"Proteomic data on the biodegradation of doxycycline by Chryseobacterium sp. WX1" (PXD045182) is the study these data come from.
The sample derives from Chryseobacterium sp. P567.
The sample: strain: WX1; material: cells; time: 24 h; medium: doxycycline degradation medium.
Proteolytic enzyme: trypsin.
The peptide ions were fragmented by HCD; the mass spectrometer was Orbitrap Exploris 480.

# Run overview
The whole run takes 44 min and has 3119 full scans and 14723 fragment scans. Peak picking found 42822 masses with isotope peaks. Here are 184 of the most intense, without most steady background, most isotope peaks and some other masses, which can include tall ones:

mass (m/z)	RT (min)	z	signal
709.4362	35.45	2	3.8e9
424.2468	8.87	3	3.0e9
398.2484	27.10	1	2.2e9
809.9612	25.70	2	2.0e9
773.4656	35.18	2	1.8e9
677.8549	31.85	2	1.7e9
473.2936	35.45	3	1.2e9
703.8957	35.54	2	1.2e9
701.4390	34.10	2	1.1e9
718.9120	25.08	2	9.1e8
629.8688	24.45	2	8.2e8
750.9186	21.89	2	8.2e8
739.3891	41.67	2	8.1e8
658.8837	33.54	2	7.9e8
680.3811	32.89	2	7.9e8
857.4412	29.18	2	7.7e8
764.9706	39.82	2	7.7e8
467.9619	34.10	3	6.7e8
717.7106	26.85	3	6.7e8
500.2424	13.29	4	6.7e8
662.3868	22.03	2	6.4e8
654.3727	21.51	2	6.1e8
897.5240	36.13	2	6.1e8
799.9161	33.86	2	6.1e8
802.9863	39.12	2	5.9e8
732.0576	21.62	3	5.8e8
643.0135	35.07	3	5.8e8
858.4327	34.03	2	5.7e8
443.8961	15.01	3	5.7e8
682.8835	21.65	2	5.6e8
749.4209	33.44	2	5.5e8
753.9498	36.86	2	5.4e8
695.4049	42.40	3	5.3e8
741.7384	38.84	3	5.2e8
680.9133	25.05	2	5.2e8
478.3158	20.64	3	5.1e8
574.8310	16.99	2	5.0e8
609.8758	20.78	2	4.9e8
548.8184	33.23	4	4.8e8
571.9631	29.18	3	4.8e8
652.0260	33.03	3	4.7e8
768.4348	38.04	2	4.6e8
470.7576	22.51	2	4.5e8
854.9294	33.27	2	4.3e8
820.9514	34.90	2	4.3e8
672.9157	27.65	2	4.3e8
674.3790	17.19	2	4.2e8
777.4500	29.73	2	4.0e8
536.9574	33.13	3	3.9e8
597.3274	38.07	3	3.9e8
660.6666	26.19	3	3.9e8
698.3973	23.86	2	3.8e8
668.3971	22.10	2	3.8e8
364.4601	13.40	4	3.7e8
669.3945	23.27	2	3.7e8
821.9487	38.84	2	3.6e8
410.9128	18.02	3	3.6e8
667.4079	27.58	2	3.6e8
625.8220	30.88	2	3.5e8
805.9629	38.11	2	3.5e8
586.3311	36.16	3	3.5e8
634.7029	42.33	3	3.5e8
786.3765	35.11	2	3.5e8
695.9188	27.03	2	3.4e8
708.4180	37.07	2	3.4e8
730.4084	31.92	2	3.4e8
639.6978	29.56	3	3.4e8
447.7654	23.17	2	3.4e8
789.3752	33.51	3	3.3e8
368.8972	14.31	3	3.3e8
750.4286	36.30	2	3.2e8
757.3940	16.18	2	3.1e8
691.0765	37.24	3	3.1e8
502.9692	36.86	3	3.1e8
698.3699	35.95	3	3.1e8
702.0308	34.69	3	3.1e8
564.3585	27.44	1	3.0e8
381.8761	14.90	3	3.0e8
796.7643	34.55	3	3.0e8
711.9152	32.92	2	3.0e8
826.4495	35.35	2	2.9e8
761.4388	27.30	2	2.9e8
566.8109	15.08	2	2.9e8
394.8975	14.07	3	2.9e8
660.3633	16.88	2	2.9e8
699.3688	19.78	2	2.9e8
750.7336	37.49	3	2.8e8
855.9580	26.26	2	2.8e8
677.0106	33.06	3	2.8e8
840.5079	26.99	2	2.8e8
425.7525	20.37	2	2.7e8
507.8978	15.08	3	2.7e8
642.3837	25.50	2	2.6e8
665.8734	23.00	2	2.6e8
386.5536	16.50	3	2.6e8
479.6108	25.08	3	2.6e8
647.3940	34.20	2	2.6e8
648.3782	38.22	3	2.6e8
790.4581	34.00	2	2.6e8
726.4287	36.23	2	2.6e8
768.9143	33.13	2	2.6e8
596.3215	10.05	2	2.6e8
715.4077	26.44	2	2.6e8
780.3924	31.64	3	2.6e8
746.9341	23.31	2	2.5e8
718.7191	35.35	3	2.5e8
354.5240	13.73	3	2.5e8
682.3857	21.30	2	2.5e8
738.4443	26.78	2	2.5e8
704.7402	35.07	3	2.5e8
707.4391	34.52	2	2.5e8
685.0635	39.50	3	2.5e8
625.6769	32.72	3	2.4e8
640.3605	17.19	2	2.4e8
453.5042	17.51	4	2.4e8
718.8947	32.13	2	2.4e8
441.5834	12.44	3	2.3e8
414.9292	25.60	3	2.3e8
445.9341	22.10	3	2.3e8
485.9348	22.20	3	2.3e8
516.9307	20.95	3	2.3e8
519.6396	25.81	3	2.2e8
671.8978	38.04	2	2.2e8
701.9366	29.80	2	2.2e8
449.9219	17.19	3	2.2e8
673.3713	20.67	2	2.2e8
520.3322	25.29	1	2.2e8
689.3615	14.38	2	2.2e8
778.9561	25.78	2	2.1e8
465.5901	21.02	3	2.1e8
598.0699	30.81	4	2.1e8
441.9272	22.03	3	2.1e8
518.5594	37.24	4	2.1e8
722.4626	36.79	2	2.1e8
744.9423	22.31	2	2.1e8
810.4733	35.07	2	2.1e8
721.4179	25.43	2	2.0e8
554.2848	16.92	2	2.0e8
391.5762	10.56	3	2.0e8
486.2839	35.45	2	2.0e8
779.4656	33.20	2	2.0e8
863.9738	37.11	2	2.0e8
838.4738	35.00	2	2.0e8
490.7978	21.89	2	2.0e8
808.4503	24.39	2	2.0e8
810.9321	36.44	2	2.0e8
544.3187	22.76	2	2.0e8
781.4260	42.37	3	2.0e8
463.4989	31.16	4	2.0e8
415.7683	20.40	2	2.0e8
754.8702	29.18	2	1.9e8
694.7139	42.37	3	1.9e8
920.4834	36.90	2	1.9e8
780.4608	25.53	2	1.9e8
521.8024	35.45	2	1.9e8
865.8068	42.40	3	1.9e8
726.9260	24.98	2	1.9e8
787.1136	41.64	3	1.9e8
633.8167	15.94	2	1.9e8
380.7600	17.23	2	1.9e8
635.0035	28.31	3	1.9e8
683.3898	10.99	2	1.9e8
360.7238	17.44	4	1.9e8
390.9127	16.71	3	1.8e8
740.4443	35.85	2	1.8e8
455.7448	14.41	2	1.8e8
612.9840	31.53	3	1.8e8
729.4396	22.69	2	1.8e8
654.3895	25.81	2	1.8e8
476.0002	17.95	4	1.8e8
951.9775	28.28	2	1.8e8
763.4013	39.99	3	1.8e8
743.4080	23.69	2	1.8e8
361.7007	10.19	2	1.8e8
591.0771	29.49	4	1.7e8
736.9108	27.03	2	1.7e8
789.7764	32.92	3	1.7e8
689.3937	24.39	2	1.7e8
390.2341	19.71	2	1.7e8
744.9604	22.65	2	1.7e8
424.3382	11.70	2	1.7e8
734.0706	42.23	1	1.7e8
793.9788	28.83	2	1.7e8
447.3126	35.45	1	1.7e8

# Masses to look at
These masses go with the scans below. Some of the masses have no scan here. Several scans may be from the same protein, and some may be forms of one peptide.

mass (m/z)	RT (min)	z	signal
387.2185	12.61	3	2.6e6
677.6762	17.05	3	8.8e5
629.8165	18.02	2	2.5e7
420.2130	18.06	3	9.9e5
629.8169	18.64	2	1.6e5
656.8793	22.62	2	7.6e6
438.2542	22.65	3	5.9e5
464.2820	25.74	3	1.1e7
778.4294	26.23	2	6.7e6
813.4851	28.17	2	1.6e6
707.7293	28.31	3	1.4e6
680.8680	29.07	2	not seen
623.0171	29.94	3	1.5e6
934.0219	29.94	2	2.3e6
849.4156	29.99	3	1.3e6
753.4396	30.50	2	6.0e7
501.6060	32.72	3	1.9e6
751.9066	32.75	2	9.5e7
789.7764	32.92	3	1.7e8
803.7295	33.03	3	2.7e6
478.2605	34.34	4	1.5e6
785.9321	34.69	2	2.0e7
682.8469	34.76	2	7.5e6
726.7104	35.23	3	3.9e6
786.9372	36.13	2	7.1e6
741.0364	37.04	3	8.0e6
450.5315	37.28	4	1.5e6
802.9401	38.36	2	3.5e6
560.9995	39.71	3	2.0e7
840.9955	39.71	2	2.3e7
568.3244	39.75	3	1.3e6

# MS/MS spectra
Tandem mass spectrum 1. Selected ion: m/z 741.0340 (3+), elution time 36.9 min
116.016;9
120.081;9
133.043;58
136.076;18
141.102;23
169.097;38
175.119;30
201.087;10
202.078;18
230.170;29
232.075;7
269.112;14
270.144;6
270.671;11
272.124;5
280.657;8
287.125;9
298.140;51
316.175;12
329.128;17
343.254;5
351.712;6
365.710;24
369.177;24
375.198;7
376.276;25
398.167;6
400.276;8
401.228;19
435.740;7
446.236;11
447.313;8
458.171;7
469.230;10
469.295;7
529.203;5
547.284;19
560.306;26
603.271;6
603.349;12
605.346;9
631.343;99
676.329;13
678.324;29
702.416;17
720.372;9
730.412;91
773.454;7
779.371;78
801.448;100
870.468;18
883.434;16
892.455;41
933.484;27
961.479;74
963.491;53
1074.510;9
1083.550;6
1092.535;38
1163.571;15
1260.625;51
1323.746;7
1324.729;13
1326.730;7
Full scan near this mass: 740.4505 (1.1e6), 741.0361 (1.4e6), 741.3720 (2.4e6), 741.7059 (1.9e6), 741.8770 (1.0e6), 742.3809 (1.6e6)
Ions assigned:
ion	m/z
y1+	175.12
y3+	375.20
y4+	446.24
y5+	547.28
y6+	678.32
y7+	779.37
y8+	892.46
y9+	963.49
y10+	1092.54
y11+	1163.57
y12+	1260.63
b2+	400.28
b3+	560.31
b4+	631.34
b5+	730.41
b6+	801.45
b7+	961.48
a4+	603.35
a5+	702.42
a6+	773.45
a7+	933.48
internal PA-CO	141.10
internal PA	169.10
internal AE	201.09
internal C[+57.0215]A	232.08
internal AEA	272.12
internal PAE	298.14
internal AC[+57.0215]P	329.13
internal PAEA	369.18
internal C[+57.0215]PAE	458.17
immonium C(cam)	133.04
intact tag	230.17
Peptide matches:
  [+229.1629]-GLC[+57.0215]AVAC[+57.0215]PAEAITMTAAER - 99%

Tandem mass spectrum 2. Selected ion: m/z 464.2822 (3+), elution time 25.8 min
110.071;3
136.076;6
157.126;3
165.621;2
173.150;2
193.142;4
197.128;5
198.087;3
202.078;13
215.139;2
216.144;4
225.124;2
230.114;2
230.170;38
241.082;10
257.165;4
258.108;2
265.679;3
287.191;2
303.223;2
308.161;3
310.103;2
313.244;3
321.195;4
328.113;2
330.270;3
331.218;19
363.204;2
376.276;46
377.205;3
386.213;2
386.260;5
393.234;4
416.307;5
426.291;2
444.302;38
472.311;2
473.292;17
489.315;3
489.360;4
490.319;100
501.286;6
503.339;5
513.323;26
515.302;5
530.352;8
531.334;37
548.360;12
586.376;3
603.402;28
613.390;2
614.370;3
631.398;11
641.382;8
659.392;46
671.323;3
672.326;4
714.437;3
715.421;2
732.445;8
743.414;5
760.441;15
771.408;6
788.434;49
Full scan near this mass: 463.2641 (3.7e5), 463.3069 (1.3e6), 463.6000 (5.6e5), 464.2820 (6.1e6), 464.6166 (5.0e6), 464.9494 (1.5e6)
Ions assigned:
ion	m/z
y1+	376.28
y2+	490.32
y3+	603.40
y4+	732.45
b1+	331.22
b2+	444.30
b3+	531.33
b4+	659.39
b5+	788.43
y2-H2O+	472.31
y2-NH3+	473.29
y3-NH3+	586.38
y4-H2O+	714.44
y4-NH3+	715.42
b2-H2O+	426.29
b3-H2O+	513.32
b4-H2O+	641.38
b5-NH3+	771.41
a1+	303.22
a2+	416.31
a3+	503.34
a4+	631.40
a5+	760.44
internal QE-CO	230.11
internal QE	258.11
intact tag	230.17
Peptide matches:
  [+229.1629]-TLSQELNK[+229.1629] - 99%

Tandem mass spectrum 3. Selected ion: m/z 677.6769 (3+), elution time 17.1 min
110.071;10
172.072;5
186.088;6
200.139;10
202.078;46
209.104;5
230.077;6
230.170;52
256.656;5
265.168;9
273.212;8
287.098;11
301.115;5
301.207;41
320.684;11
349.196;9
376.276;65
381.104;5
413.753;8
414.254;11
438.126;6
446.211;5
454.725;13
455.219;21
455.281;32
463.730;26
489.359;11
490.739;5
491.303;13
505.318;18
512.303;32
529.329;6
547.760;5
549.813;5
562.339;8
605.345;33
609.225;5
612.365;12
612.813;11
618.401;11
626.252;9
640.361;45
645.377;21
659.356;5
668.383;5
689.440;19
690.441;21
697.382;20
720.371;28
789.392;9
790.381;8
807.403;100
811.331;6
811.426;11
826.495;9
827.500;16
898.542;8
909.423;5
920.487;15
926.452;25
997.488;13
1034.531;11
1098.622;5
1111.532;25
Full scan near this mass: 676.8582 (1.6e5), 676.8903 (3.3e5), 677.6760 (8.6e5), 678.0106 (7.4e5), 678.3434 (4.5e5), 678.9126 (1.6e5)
Ions assigned:
ion	m/z
y1+	376.28
y2+	491.30
y3+	605.35
y4+	720.37
y5+	807.40
y6+	920.49
y7+	1034.53
b1+	301.21
b3+	455.28
b4+	512.30
b5+	640.36
b6+	697.38
b7+	811.43
b8+	926.45
b9+	997.49
b10+	1111.53
y5-H2O+	789.39
y5-NH3+	790.38
b8-NH3+	909.42
a1+	273.21
a5+	612.37
internal GN	172.07
internal GQ	186.09
internal ND	230.08
internal GND	287.10
internal NDA	301.12
intact tag	230.17
Peptide matches:
  [+229.1629]-APGGQGNDANISDNDK[+229.1629] - 99%

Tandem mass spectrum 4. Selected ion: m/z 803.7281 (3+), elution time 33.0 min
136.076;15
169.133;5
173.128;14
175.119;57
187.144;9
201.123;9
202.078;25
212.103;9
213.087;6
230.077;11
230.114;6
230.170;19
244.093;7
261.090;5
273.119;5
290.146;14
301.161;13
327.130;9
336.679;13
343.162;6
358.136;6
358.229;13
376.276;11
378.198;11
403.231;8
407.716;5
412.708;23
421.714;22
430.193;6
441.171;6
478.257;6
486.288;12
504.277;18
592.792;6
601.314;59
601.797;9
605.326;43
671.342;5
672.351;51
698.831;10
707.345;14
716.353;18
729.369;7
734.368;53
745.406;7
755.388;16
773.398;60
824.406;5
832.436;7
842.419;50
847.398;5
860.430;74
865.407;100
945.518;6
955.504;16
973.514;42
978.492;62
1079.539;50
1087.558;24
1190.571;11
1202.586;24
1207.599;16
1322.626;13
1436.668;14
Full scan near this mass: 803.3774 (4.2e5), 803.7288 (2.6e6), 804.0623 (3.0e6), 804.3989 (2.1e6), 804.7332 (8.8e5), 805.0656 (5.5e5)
Ions assigned:
ion	m/z
y1+	175.12
y2+	290.15
y3+	403.23
y4+	504.28
y5+	605.33
y6+	734.37
y7+	865.41
y8+	978.49
y9+	1079.54
y10+	1207.60
y11+	1322.63
y12+	1436.67
b1+	358.23
b2+	486.29
b3+	601.31
b4+	672.35
b5+	773.40
b6+	860.43
b7+	973.51
b8+	1087.56
b9+	1202.59
y2-NH3+	273.12
y6-H2O+	716.35
y7-H2O+	847.40
y10-NH3+	1190.57
b5-H2O+	755.39
b6-H2O+	842.42
b7-H2O+	955.50
a5+	745.41
a6+	832.44
a7+	945.52
internal SL-CO	173.13
internal SL	201.12
internal QT-H2O	212.10
internal ND	230.08
internal QT	230.11
internal QD	244.09
internal ME	261.09
internal LND	343.16
internal NDQ	358.14
internal SLND	430.19
intact tag	230.17
Peptide matches:
  [+229.1629]-QQDATSLNDQTLMETTLDR - 99%

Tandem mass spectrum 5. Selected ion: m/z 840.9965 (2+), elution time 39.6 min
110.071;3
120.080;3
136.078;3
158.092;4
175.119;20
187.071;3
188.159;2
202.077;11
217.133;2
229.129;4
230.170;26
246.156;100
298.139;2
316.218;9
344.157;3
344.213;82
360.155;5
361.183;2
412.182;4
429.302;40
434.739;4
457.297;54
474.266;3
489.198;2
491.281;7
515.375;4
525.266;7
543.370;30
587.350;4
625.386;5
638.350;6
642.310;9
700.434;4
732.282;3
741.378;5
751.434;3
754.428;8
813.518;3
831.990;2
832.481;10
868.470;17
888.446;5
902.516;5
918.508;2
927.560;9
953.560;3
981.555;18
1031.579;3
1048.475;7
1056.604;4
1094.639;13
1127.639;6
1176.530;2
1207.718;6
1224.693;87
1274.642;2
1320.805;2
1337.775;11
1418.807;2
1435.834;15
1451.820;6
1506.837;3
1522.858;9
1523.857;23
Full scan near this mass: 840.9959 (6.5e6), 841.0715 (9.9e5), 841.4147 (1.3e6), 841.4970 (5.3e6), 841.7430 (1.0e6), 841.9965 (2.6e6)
Ions assigned:
ion	m/z
y1+	175.12
y2+	246.16
y3+	361.18
y4+	474.27
y5+	587.35
y6+	700.43
y7+	813.52
y8+	927.56
y9+	1056.60
y10+	1127.64
y11+	1224.69
y12+	1337.78
b1+	344.21
b2+	457.30
b4+	625.39
b5+	754.43
b6+	868.47
b7+	981.56
b8+	1094.64
b9+	1207.72
b10+	1320.81
b11+	1435.83
y1-NH3+	158.09
y2-NH3+	229.13
y3-NH3+	344.16
b11-NH3+	1418.81
a1+	316.22
a2+	429.30
a7+	953.56
parent-H2O++	831.99
parent-NH3++	832.48
internal DA	187.07
internal PAE	298.14
internal PAEN	412.18
internal PAENL	525.27
internal PAENLI	638.35
intact tag	230.17
Peptide matches:
  [+229.1629]-NIPAENLIILDAR - 99%

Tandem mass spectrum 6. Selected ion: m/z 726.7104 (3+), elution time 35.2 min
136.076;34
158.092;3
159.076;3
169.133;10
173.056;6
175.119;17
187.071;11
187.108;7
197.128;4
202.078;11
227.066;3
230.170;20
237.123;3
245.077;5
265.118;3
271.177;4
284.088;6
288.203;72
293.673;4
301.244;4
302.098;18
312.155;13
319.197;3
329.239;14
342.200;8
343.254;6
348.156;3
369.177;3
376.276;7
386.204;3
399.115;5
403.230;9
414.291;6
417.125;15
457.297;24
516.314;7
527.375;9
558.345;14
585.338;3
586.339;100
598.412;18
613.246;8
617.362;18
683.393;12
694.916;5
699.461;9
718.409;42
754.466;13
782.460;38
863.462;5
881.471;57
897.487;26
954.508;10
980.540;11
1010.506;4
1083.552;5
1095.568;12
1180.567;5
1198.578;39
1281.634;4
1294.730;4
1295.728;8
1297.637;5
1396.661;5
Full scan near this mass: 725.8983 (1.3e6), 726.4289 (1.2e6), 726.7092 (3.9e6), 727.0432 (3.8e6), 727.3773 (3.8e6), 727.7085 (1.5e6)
Ions assigned:
ion	m/z
y1+	175.12
y2+	288.20
y3+	403.23
y4+	516.31
y5+	617.36
y6+	718.41
y7+	881.47
y8+	980.54
y9+	1095.57
y11+	1281.63
y12+	1396.66
b1+	329.24
b2+	457.30
b3+	586.34
b4+	683.39
b5+	782.46
b6+	897.49
b7+	954.51
b8+	1083.55
b9+	1198.58
b10+	1297.64
y1-NH3+	158.09
y2-NH3+	271.18
y3-NH3+	386.20
y7-H2O+	863.46
b9-H2O+	1180.57
a1+	301.24
a3+	558.35
a5+	754.47
internal GE-CO	159.08
internal PV-CO	169.13
internal DG	173.06
internal GE	187.07
internal PV	197.13
internal ED-H2O	227.07
internal YT-CO	237.12
internal ED	245.08
internal YT	265.12
internal DGE-H2O	284.09
internal DGE	302.10
internal PVD	312.16
internal LDL	342.20
internal PVDG	369.18
internal DGED	417.13
internal PVDGED	613.25
immonium Y	136.08
intact tag	230.17
Peptide matches:
  [+229.1629]-VQEPVDGEDVYTTLDLR - 99%

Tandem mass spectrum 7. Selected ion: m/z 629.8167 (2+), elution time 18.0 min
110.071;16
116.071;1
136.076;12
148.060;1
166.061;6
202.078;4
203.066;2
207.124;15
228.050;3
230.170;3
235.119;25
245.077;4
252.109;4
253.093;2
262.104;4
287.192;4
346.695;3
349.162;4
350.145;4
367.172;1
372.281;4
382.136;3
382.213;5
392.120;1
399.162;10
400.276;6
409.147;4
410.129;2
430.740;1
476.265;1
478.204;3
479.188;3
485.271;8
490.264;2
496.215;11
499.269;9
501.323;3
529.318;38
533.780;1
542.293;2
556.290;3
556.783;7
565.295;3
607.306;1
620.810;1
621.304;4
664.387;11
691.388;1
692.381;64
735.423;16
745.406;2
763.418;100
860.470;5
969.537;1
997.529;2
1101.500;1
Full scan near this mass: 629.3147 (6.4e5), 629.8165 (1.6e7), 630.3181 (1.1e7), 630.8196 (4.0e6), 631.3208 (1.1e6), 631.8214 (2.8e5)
Ions assigned:
ion	m/z
y1+	148.06
y2+	262.10
y3+	399.16
y4+	496.22
b1+	287.19
b2+	400.28
b3+	529.32
b4+	692.38
b5+	763.42
b6+	860.47
b7+	997.53
b7++	499.27
b8++	556.29
y2-NH3+	245.08
y3-NH3+	382.14
y4-H2O+	478.20
y4-NH3+	479.19
b5-H2O+	745.41
b7-H2O++	490.26
a2+	372.28
a3+	501.32
a4+	664.39
a5+	735.42
a7+	969.54
parent-H2O++	620.81
parent-NH3++	621.30
internal PH-CO	207.12
internal PH	235.12
internal HN	252.11
internal PHN	349.16
immonium H	110.07
immonium Y	136.08
intact tag	230.17
Peptide matches:
  [+229.1629]-GIEYAPHNE - 99%

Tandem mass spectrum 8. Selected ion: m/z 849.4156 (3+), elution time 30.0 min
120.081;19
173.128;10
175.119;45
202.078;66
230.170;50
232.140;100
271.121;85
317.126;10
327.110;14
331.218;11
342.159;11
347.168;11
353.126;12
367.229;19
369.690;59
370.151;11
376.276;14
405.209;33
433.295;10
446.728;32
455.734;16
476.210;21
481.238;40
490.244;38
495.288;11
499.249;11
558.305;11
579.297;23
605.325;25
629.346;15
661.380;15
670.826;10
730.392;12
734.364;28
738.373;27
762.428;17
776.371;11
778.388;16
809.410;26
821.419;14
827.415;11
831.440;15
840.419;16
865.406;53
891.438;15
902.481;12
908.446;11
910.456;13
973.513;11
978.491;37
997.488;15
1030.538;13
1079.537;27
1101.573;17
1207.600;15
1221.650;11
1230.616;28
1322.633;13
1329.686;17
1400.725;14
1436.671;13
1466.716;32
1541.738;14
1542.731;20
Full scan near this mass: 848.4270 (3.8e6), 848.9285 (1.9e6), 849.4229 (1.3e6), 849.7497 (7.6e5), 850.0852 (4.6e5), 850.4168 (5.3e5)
Against scan 4, the neutral mass is about 137.06 Da heavier. The peaks in common include that scan's y5+, y6+, y7+, y8+, y9+, y10+, y11+ and y12+. Moved by the same mass: scan 4's b1+ to 495.29 (b2+ here), b3+ to 738.37 (b4+ here), b4+ to 809.41 (b5+ here), b5+ to 910.46 (b6+ here), b6+ to 997.49 (b7+ here).
Ions assigned:
ion	m/z
y1+	175.12
y5+	605.33
y6+	734.36
y7+	865.41
y8+	978.49
y9+	1079.54
y10+	1207.60
y11+	1322.63
y12+	1436.67
b1+	367.23
b2+	495.29
b4+	738.37
b4++	369.69
b5+	809.41
b5++	405.21
b6+	910.46
b6++	455.73
b7+	997.49
b7++	499.25
y8-NH3++	481.24
b6-H2O++	446.73
b7-H2O++	490.24
b12-NH3++	776.37
intact tag	230.17
Peptide matches:
  [+229.1629]-HQQDATSLNDQTLMETTLDR - 99%

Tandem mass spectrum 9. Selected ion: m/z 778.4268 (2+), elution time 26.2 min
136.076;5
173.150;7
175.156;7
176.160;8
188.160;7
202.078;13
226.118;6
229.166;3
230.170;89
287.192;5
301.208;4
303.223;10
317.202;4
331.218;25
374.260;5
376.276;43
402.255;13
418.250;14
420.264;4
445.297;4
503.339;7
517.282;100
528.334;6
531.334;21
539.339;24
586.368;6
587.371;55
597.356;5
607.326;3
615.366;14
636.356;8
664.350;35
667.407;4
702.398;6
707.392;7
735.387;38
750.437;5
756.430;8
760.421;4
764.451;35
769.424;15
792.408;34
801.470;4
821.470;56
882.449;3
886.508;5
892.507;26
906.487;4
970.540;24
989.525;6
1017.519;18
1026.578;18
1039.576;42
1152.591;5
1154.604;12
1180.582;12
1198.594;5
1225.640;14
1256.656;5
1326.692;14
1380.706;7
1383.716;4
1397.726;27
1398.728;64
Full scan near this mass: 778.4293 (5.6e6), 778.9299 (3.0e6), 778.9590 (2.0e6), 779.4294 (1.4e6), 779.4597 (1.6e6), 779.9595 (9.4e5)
Ions assigned:
ion	m/z
y1+	376.28
y2+	539.34
y4+	764.45
y5+	821.47
y6+	892.51
y7+	1039.58
y8+	1154.60
y9+	1225.64
b1+	331.22
b2+	402.26
b3+	517.28
b4+	664.35
b5+	735.39
b6+	792.41
b8+	1017.52
b9+	1180.58
a1+	303.22
a2+	374.26
a4+	636.36
a5+	707.39
a8+	989.53
a9+	1152.59
parent-H2O++	769.42
internal PQ	226.12
immonium Y	136.08
intact tag	230.17
Peptide matches:
  [+229.1629]-TADFAGPQYK[+229.1629] - 99%

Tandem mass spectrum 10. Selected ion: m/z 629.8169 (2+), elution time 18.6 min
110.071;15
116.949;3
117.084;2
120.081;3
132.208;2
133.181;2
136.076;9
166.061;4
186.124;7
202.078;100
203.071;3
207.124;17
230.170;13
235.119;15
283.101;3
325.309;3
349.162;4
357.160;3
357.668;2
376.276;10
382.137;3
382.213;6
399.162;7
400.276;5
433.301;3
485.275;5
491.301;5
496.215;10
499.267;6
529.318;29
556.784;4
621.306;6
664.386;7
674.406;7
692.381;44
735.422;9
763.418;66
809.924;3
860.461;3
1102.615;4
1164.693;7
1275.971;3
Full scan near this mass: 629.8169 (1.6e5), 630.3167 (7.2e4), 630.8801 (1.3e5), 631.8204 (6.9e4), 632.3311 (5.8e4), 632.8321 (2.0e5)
The same precursor as scan 7. The peaks in common include that scan's b2+, b3+, b4+, b5+, b7++, y3+ and y4+.
Ions assigned:
ion	m/z
y3+	399.16
y4+	496.22
b2+	400.28
b3+	529.32
b4+	692.38
b5+	763.42
b7++	499.27
y3-NH3+	382.14
a4+	664.39
a5+	735.42
parent-NH3++	621.31
internal PH-CO	207.12
internal PH	235.12
internal PHN	349.16
immonium H	110.07
immonium Y	136.08
intact tag	230.17
Peptide matches:
  [+229.1629]-GIEYAPHNE - 99%

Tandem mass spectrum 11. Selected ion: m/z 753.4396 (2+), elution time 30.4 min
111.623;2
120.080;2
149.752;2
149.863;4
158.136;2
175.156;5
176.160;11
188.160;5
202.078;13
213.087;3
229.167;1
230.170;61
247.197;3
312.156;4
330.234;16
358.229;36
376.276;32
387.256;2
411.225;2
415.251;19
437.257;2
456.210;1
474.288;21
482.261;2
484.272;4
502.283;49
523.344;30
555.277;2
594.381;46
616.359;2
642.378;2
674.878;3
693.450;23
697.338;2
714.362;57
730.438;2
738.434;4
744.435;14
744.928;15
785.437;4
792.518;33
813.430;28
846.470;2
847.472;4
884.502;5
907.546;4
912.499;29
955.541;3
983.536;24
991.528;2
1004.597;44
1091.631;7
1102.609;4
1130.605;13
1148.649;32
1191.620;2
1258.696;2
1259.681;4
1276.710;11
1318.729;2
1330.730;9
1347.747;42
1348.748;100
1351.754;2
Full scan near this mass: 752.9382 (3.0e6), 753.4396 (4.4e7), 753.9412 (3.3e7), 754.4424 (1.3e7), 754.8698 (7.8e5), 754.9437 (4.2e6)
Ions assigned:
ion	m/z
y1+	376.28
y2+	523.34
y3+	594.38
y4+	693.45
y5+	792.52
y6+	907.55
y7+	1004.60
y8+	1091.63
y9+	1148.65
b1+	358.23
b2+	415.25
b3+	502.28
b5+	714.36
b6+	813.43
b7+	912.50
b8+	983.54
b9+	1130.61
b3-H2O+	484.27
b5-NH3+	697.34
a1+	330.23
a2+	387.26
a3+	474.29
a6+	785.44
a7+	884.50
a8+	955.54
a9+	1102.61
parent-H2O++	744.44
parent-NH3++	744.93
internal PD	213.09
internal PDV	312.16
internal PDVV	411.23
internal PDVVA	482.26
immonium F	120.08
intact tag	230.17
Peptide matches:
  [+229.1629]-QGSPDVVAFK[+229.1629] - 99%

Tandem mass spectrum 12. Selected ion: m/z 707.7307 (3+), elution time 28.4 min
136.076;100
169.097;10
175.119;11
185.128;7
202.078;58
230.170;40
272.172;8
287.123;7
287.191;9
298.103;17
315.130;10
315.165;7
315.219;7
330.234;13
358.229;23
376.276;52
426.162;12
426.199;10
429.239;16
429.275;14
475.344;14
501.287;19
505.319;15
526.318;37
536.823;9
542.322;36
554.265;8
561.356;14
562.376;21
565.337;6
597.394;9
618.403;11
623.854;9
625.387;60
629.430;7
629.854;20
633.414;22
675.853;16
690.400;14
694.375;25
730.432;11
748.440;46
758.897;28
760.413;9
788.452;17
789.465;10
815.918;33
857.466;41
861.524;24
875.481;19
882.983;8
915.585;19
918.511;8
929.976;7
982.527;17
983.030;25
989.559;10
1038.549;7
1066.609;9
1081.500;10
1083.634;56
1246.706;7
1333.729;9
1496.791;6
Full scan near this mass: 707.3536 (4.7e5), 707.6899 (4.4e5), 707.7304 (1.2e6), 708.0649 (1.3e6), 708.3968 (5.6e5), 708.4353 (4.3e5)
Ions assigned:
ion	m/z
y1+	175.12
y2+	272.17
y3+	629.43
y3++	315.22
y5++	429.28
y7+	1083.63
y7++	542.32
y8+	1246.71
y8++	623.85
y9+	1333.73
y10+	1496.79
b1+	287.19
b2+	358.23
b4+	526.32
b5+	625.39
b6+	788.45
b7+	875.48
b8+	1038.55
y7-NH3+	1066.61
b7-H2O+	857.47
a2+	330.23
a5+	597.39
internal AP	169.10
immonium Y	136.08
intact tag	230.17
Peptide matches:
  [+229.1629]-GAPAVYSYPEVQ[+0.9840]K[+229.1629]PR - 98%

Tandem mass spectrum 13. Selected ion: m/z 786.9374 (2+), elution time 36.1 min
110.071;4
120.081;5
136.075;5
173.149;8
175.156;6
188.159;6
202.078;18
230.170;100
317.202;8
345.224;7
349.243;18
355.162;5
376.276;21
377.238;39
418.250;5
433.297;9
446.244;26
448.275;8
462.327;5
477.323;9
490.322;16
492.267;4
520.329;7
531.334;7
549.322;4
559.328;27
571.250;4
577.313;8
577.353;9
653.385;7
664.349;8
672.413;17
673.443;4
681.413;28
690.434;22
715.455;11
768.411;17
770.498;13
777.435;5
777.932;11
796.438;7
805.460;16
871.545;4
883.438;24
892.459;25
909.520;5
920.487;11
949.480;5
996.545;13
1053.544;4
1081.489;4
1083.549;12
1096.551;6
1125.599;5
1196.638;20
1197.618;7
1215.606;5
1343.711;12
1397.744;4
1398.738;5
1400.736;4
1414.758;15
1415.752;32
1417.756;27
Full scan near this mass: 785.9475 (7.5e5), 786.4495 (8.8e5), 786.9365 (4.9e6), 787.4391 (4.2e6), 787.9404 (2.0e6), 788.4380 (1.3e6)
Ions assigned:
ion	m/z
y1+	376.28
y2+	477.32
y4+	681.41
y5+	796.44
y6+	909.52
y7+	996.55
y8+	1125.60
y9+	1196.64
b1+	377.24
b2+	448.28
b3+	577.31
b4+	664.35
b5+	777.44
b6+	892.46
b7+	949.48
b8+	1096.55
a1+	349.24
a3+	549.32
parent-H2O++	777.93
immonium F	120.08
intact tag	230.17
Peptide matches:
  [+229.1629]-FAESLN[+0.9840]GFTK[+229.1629] - 99%

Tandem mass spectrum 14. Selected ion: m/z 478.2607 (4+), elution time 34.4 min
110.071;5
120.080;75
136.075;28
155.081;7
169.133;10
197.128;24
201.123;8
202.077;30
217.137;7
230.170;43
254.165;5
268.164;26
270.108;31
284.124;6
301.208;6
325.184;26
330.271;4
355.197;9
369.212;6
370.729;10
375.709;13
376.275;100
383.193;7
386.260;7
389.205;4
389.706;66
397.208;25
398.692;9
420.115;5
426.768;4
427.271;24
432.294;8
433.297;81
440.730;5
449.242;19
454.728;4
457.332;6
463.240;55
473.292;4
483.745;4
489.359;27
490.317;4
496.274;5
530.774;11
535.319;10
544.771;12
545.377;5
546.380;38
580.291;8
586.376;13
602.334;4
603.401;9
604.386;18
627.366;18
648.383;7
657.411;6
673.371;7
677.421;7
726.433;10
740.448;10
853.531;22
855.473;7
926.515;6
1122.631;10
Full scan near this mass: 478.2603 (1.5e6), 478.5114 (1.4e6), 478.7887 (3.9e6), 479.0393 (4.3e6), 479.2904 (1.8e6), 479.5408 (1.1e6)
Ions assigned:
ion	m/z
y1+	376.28
y2+	489.36
y3+	604.39
b1+	301.21
b3+	535.32
b3++	268.16
b4++	325.18
b5++	389.71
b6++	463.24
b7++	544.77
b8++	580.29
y3-H2O+	586.38
b6-NH3++	454.73
immonium H	110.07
immonium F	120.08
immonium Y	136.08
intact tag	230.17
Peptide matches:
  [+229.1629]-APHNEFYAFDIK[+229.1629] - 99%

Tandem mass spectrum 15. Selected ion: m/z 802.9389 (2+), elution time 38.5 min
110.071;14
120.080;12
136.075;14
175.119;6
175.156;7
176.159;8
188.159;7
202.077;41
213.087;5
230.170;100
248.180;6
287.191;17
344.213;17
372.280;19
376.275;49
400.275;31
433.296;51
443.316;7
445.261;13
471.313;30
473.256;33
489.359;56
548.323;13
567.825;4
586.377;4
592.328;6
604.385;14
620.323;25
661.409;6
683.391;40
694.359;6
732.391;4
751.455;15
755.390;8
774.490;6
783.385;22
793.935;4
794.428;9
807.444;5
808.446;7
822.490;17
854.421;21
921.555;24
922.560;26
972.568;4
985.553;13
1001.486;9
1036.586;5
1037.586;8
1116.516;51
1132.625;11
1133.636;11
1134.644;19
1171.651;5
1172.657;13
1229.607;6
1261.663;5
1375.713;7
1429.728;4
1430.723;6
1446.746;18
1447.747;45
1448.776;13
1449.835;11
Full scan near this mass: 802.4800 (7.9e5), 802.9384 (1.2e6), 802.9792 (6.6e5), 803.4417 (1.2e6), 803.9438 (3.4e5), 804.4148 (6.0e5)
Against scan 14, the neutral mass is about 305.15 Da lighter. Shared peaks include scan 14's y1+, y2+ and y3+.
Ions assigned:
ion	m/z
y1+	376.28
y2+	489.36
y3+	604.39
y4+	751.46
y5+	822.49
y6+	985.55
y7+	1132.63
y8+	1261.66
b1+	344.21
b2+	473.26
b3+	620.32
b4+	783.39
b5+	854.42
b6+	1001.49
b7+	1116.52
b8+	1229.61
y3-H2O+	586.38
a2+	445.26
a3+	592.33
a4+	755.39
parent-H2O++	793.94
parent-NH3++	794.43
immonium F	120.08
immonium Y	136.08
intact tag	230.17
y7+ M+1	1133.64
Peptide matches:
  [+229.1629]-NEFYAFDIK[+229.1629] - 99%

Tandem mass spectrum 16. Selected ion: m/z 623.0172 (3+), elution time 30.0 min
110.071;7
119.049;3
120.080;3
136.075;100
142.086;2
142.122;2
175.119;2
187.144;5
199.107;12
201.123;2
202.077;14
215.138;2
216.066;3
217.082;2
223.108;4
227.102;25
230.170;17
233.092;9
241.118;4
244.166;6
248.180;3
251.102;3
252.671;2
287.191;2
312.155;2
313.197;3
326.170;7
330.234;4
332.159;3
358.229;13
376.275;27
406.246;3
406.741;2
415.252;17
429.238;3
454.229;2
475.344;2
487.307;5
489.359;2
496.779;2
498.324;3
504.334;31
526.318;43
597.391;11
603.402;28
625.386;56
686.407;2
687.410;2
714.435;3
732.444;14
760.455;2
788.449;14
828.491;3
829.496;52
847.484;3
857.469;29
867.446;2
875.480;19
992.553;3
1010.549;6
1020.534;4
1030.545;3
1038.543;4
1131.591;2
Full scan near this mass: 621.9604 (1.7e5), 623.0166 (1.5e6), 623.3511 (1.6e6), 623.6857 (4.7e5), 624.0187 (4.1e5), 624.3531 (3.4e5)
Compared with scan 12, the neutral mass is about 254.14 Da lighter. The peaks in common include that scan's b1+, b2+, b4+, b5+, b6+, b7+ and b8+. Shifted by that mass, divided by the ion's charge: scan 12's y7+ to 829.50 (y5+ here), y7++ to 415.25 (y5++ here), y8+ to 992.55 (y6+ here), y8++ to 496.78 (y6++ here).
Ions assigned:
ion	m/z
y1+	376.28
y2+	504.33
y2++	252.67
y3+	603.40
y4+	732.44
y5+	829.50
y5++	415.25
y6+	992.55
y6++	496.78
b1+	287.19
b2+	358.23
b4+	526.32
b5+	625.39
b6+	788.45
b7+	875.48
b8+	1038.54
y2-NH3+	487.31
y4-H2O+	714.44
y5-H2O++	406.25
y5-NH3++	406.74
b7-H2O+	857.47
b8-H2O+	1020.53
a2+	330.23
a4+	498.32
a5+	597.39
a6+	760.46
a7+	847.48
a8+	1010.55
internal PE-CO	199.11
internal YS-CO	223.11
internal PE	227.10
internal YS-H2O	233.09
internal YS	251.10
internal PEV	326.17
internal PEVQ	454.23
immonium Y	136.08
intact tag	230.17
Peptide matches:
  [+229.1629]-GAPAVYSYPEVQK[+229.1629] - 99%

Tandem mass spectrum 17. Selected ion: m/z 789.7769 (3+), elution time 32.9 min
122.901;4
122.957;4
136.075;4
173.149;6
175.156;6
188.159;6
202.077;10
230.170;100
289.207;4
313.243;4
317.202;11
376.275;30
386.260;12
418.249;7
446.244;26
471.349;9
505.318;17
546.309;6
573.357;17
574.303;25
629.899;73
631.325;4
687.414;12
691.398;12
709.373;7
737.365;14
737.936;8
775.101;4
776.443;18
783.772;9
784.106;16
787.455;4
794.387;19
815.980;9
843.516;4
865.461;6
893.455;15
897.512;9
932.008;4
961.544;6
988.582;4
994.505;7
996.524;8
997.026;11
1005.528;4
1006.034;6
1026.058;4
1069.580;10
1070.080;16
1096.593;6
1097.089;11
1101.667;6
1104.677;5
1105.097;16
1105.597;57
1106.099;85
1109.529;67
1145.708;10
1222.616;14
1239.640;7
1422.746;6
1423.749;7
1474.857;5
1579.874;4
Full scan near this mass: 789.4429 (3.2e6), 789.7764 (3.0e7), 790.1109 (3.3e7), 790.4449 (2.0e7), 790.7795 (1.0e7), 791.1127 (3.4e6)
Ions assigned:
ion	m/z
y1+	376.28
y2+	505.32
y3+	691.40
y5+	1145.71
y5++	573.36
y6++	629.90
y7++	687.41
y8+	1474.86
y8++	737.94
y10++	815.98
y11++	897.51
y12++	961.54
y13++	1026.06
b1+	317.20
b2+	446.24
b3+	574.30
b4+	737.37
b5+	794.39
b6+	893.46
b7+	994.51
b8+	1109.53
b9+	1222.62
b10+	1579.87
b12++	932.01
b13++	996.52
a1+	289.21
a2+	418.25
a3+	546.31
a4+	709.37
a6+	865.46
parent-H2O+++	783.77
parent-NH3+++	784.11
internal IK[+229.1629]	471.35
immonium Y	136.08
intact tag	230.17
b13++ M+1	997.03
Peptide matches:
  [+229.1629]-SEQYGVTDIK[+229.1629]PWEK[+229.1629] - 50%
  [+229.1629]-SEQYGVTDLK[+229.1629]PWEK[+229.1629] - 50%

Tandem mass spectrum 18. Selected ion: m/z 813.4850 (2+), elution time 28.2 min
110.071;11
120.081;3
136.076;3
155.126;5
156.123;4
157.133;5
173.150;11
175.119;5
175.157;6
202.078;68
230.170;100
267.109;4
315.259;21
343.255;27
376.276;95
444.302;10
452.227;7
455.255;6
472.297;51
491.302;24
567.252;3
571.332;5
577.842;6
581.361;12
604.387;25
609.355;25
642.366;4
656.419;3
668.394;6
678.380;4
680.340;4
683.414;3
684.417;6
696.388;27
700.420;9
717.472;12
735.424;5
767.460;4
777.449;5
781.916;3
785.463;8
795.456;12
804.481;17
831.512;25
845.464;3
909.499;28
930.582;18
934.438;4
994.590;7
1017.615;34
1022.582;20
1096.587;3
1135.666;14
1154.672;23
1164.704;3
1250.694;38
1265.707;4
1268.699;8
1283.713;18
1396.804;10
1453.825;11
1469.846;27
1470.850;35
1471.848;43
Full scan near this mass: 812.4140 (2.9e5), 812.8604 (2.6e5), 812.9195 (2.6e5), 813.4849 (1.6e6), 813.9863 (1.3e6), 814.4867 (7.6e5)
Ions assigned:
ion	m/z
y1+	376.28
y2+	491.30
y3+	604.39
y4+	717.47
y5+	831.51
y6+	930.58
y7+	1017.62
y8+	1154.67
y8++	577.84
y9+	1283.71
y9++	642.37
b1+	343.26
b2+	472.30
b3+	609.36
b4+	696.39
b5+	795.46
b6+	909.50
b6++	455.26
b7+	1022.58
b8+	1135.67
b9+	1250.69
y9-H2O+	1265.71
b4-H2O+	678.38
b5-H2O+	777.45
a1+	315.26
a2+	444.30
a3+	581.36
a4+	668.39
a5+	767.46
a7+	994.59
parent-H2O++	804.48
internal EH	267.11
immonium H	110.07
intact tag	230.17
Peptide matches:
  [+229.1629]-IEHSVNIIDK[+229.1629] - 99%

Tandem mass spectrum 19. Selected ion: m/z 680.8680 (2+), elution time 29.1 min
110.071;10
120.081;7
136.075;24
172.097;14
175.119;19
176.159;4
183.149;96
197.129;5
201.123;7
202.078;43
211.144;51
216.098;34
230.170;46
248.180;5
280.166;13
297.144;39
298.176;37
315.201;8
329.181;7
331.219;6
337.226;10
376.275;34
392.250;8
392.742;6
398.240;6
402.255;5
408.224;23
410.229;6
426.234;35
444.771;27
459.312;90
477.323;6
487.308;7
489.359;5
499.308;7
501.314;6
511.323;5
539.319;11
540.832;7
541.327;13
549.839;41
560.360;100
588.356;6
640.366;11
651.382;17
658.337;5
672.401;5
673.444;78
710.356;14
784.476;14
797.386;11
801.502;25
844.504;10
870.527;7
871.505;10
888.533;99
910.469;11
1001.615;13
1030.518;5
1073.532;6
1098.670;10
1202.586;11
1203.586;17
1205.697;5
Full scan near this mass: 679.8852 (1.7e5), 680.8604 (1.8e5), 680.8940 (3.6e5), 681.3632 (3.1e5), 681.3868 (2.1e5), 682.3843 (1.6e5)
Ions assigned:
ion	m/z
y1+	175.12
y5+	651.38
y8+	1030.52
b1+	331.22
b4+	710.36
b5+	797.39
b6+	910.47
b7+	1073.53
immonium Y	136.08
intact tag	230.17
Peptide matches:
  [+229.1629]-TYTN[+0.9840]SLYLR - 75%

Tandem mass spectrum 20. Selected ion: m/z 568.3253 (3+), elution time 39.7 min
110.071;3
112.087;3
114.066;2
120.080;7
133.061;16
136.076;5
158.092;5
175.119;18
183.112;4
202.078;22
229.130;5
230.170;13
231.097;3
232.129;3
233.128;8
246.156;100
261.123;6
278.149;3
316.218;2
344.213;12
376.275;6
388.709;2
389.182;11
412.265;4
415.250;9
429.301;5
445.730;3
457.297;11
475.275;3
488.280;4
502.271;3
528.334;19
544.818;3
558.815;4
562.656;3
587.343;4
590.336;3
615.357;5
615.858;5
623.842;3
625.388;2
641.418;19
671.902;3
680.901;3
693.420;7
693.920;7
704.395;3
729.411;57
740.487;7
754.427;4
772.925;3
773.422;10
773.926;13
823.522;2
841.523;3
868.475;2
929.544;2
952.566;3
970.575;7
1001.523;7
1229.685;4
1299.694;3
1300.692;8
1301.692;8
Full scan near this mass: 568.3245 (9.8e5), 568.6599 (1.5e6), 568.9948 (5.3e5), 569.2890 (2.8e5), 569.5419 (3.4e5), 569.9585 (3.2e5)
Ions assigned: no assignments
Peptide matches: no peptide assigned

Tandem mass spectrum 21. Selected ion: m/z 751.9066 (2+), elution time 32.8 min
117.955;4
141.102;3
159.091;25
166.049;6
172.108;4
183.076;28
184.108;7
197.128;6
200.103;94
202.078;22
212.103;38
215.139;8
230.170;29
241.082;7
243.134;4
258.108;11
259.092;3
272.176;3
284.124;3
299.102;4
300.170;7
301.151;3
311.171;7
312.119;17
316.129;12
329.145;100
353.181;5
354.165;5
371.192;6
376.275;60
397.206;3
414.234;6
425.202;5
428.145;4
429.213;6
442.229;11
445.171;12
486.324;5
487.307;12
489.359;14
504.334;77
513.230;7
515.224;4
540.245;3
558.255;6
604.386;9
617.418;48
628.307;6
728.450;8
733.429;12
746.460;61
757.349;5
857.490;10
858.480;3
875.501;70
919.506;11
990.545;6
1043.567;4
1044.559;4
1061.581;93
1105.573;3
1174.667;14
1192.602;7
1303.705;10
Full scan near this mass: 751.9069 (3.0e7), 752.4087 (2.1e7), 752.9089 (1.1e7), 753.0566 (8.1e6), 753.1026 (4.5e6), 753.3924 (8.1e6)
Ions assigned:
ion	m/z
y1+	376.28
y2+	504.33
y3+	617.42
y4+	746.46
y5+	875.50
y6+	1061.58
y7+	1174.67
y8+	1303.71
b2+	200.10
b3+	329.15
b4+	442.23
b5+	628.31
b6+	757.35
y2-H2O+	486.32
y2-NH3+	487.31
y4-H2O+	728.45
y5-H2O+	857.49
y5-NH3+	858.48
y6-H2O+	1043.57
y6-NH3+	1044.56
b2-NH3+	183.08
b3-NH3+	312.12
b4-NH3+	425.20
a2+	172.11
a3+	301.15
a4+	414.23
internal EI-CO	215.14
internal EE-H2O	241.08
internal EI	243.13
internal QE	258.11
internal EE	259.09
internal IW-CO	272.18
internal IW	300.17
internal WE	316.13
internal QEI-H2O	353.18
internal QEI	371.19
internal EIW	429.21
internal WEE	445.17
internal EIWE	558.26
immonium W	159.09
intact tag	230.17
Peptide matches:
  AQEIWEEIQK[+229.1629] - 99%

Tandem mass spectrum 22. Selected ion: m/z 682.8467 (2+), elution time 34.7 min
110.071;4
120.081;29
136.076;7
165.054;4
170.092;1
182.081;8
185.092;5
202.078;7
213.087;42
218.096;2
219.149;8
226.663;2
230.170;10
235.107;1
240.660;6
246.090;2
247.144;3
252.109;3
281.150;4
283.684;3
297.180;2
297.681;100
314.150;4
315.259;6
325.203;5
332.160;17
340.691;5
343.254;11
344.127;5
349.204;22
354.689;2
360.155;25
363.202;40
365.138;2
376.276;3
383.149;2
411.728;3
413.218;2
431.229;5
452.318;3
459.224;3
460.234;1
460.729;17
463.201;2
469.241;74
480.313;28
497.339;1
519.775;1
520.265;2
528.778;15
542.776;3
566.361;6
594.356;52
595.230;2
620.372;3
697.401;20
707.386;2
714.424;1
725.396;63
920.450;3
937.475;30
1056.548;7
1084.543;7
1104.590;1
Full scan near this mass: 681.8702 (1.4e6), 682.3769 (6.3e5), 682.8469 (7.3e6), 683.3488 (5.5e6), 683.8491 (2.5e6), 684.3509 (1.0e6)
Ions assigned:
ion	m/z
y1+	182.08
y2+	281.15
b1+	343.25
b2+	480.31
b3+	594.36
b4+	725.40
b4++	363.20
b5++	411.73
b6+	937.48
b6++	469.24
b7+	1084.54
b7++	542.78
b4-H2O+	707.39
b4-NH3++	354.69
b6-NH3+	920.45
b6-H2O++	460.23
b6-NH3++	460.73
a1+	315.26
a2+	452.32
a3+	566.36
a4+	697.40
a7+	1056.55
internal PD-CO	185.09
internal PD	213.09
internal NM-CO	218.10
internal FV-CO	219.15
internal NM	246.09
internal FV	247.14
internal HN	252.11
internal MPD	344.13
internal PDF	360.16
internal HNM	383.15
internal PDFV	459.22
immonium H	110.07
immonium F	120.08
immonium Y	136.08
intact tag	230.17
Peptide matches:
  [+229.1629]-IHNMPDFVY - 99%

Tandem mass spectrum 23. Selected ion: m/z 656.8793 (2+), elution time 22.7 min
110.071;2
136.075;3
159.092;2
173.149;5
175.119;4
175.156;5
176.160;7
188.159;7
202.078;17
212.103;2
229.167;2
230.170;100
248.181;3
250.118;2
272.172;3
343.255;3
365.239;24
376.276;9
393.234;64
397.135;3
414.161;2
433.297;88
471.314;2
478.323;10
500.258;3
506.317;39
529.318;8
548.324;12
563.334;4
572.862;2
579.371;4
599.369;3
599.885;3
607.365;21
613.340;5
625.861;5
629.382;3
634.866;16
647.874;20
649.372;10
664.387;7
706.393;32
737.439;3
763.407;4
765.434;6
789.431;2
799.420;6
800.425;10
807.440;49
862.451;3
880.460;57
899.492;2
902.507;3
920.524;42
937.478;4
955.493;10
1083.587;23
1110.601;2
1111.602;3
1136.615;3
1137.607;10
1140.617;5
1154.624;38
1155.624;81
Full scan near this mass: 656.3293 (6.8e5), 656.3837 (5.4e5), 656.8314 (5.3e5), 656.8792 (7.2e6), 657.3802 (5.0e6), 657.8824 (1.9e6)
Ions assigned:
ion	m/z
y1+	376.28
y2+	433.30
y3+	548.32
y4+	649.37
y5+	706.39
y6+	807.44
y7+	920.52
b1+	393.23
b2+	506.32
b3+	607.37
b4+	664.39
b5+	765.43
b6+	880.46
b7+	937.48
y6-H2O+	789.43
y7-H2O+	902.51
b6-H2O+	862.45
a1+	365.24
a2+	478.32
a3+	579.37
a5+	737.44
parent-H2O++	647.87
immonium Y	136.08
intact tag	230.17
Peptide matches:
  [+229.1629]-YLTGTDGK[+229.1629] - 99%

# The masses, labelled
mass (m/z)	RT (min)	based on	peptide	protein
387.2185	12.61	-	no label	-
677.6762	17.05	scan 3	[+229.1629]-APGGQGNDANISDNDK[+229.1629]	Carbohydrate-binding protein (A0AAD0YUY4)
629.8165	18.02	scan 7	[+229.1629]-GIEYAPHNE	a variant or close relative of RNA ligase (ATP) (A0A411DPP0)
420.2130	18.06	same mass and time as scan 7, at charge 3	[+229.1629]-GIEYAPHNE	a variant or close relative of RNA ligase (ATP) (A0A411DPP0)
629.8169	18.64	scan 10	[+229.1629]-GIEYAPHNE	a variant or close relative of RNA ligase (ATP) (A0A411DPP0)
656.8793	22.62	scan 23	[+229.1629]-YLTGTDGK[+229.1629]	PASTA domain-containing protein (A0A411DSC3)
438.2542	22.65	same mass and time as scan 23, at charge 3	[+229.1629]-YLTGTDGK[+229.1629]	PASTA domain-containing protein (A0A411DSC3)
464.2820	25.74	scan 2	[+229.1629]-TLSQELNK[+229.1629]	Alpha-amlyase (A0A411DLZ1)
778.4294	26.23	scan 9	[+229.1629]-TADFAGPQYK[+229.1629]	Carbohydrate-binding protein (A0AAD0YUY4)
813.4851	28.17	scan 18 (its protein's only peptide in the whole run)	[+229.1629]-IEHSVNIIDK[+229.1629]	Hsp20/alpha crystallin family protein (A0A411DTF7) (rests on one peptide)
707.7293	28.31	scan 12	[+229.1629]-GAPAVYSYPEVQ[+0.9840]K[+229.1629]PR	nuoI
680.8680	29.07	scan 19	[+229.1629]-TYTN[+0.9840]SLYLR (uncertain)	Uncharacterized protein (A0AAD1DW29), if the peptide is right
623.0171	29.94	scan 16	[+229.1629]-GAPAVYSYPEVQK[+229.1629]	nuoI
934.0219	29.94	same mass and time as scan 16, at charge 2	[+229.1629]-GAPAVYSYPEVQK[+229.1629]	nuoI
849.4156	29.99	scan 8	[+229.1629]-HQQDATSLNDQTLMETTLDR	Biopolymer transporter ExbD (A0A411DI18)
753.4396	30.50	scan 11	[+229.1629]-QGSPDVVAFK[+229.1629]	Uncharacterized protein (A0AAD1DW29)
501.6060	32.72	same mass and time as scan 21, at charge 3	AQEIWEEIQK[+229.1629]	RNA ligase (ATP) (A0A411DPP0)
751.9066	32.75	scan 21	AQEIWEEIQK[+229.1629]	RNA ligase (ATP) (A0A411DPP0)
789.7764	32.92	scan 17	[+229.1629]-SEQYGVTDIK[+229.1629]PWEK[+229.1629] (I or L uncertain)	Biopolymer transporter ExbD (A0A411DI18)
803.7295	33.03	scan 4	[+229.1629]-QQDATSLNDQTLMETTLDR	Biopolymer transporter ExbD (A0A411DI18)
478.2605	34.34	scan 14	[+229.1629]-APHNEFYAFDIK[+229.1629]	a variant or close relative of RNA ligase (ATP) (A0A411DPP0)
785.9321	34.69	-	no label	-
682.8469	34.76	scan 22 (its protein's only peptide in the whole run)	[+229.1629]-IHNMPDFVY	C-type cytochrome (A0A411DRN9) (rests on one peptide)
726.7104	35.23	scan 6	[+229.1629]-VQEPVDGEDVYTTLDLR	PASTA domain-containing protein (A0A411DSC3)
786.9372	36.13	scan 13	[+229.1629]-FAESLN[+0.9840]GFTK[+229.1629]	Alpha-amlyase (A0A411DLZ1)
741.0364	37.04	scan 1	[+229.1629]-GLC[+57.0215]AVAC[+57.0215]PAEAITMTAAER	nuoI
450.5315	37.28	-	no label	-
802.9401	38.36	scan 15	[+229.1629]-NEFYAFDIK[+229.1629]	RNA ligase (ATP) (A0A411DPP0)
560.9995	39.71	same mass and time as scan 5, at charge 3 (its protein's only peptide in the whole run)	[+229.1629]-NIPAENLIILDAR	Sulfurtransferase (A0A411DRU8) (rests on one peptide)
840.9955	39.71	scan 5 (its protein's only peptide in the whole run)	[+229.1629]-NIPAENLIILDAR	Sulfurtransferase (A0A411DRU8) (rests on one peptide)
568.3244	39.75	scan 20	no label	-

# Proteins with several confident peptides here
- Scans 1, 12 and 16: 3 peptides of NADH-quinone oxidoreductase subunit I (nuoI, A0A1Z3W833, Chryseobacterium indologenes). These scans cover residues 44-58 and 82-100 of its 185 residues.
- Scans 2 and 13: 2 peptides of Alpha-amlyase (EU348_09385, A0A411DLZ1, Chryseobacterium indologenes). These scans cover residues 218-225 and 580-589 of its 619 residues.
- Scans 3 and 9: 2 peptides of Carbohydrate-binding protein (EG352_06150, A0AAD0YUY4, Chryseobacterium indologenes). These scans cover residues 56-65 and 160-175 of its 576 residues.
- Scans 4, 8 and 17: 3 peptides of Biopolymer transporter ExbD (EU348_01925, A0A411DI18, Chryseobacterium indologenes). These scans cover residues 92-111 and 158-171 of its 189 residues.
- Scans 6 and 23: 2 peptides of PASTA domain-containing protein (EU348_19605, A0A411DSC3, Chryseobacterium indologenes). These scans cover residues 201-208 and 227-243 of its 663 residues.
- Scans 7, 10, 14, 15 and 21: 4 peptides of RNA ligase (ATP) (EU348_14590, A0A411DPP0, Chryseobacterium indologenes) or of its close relatives.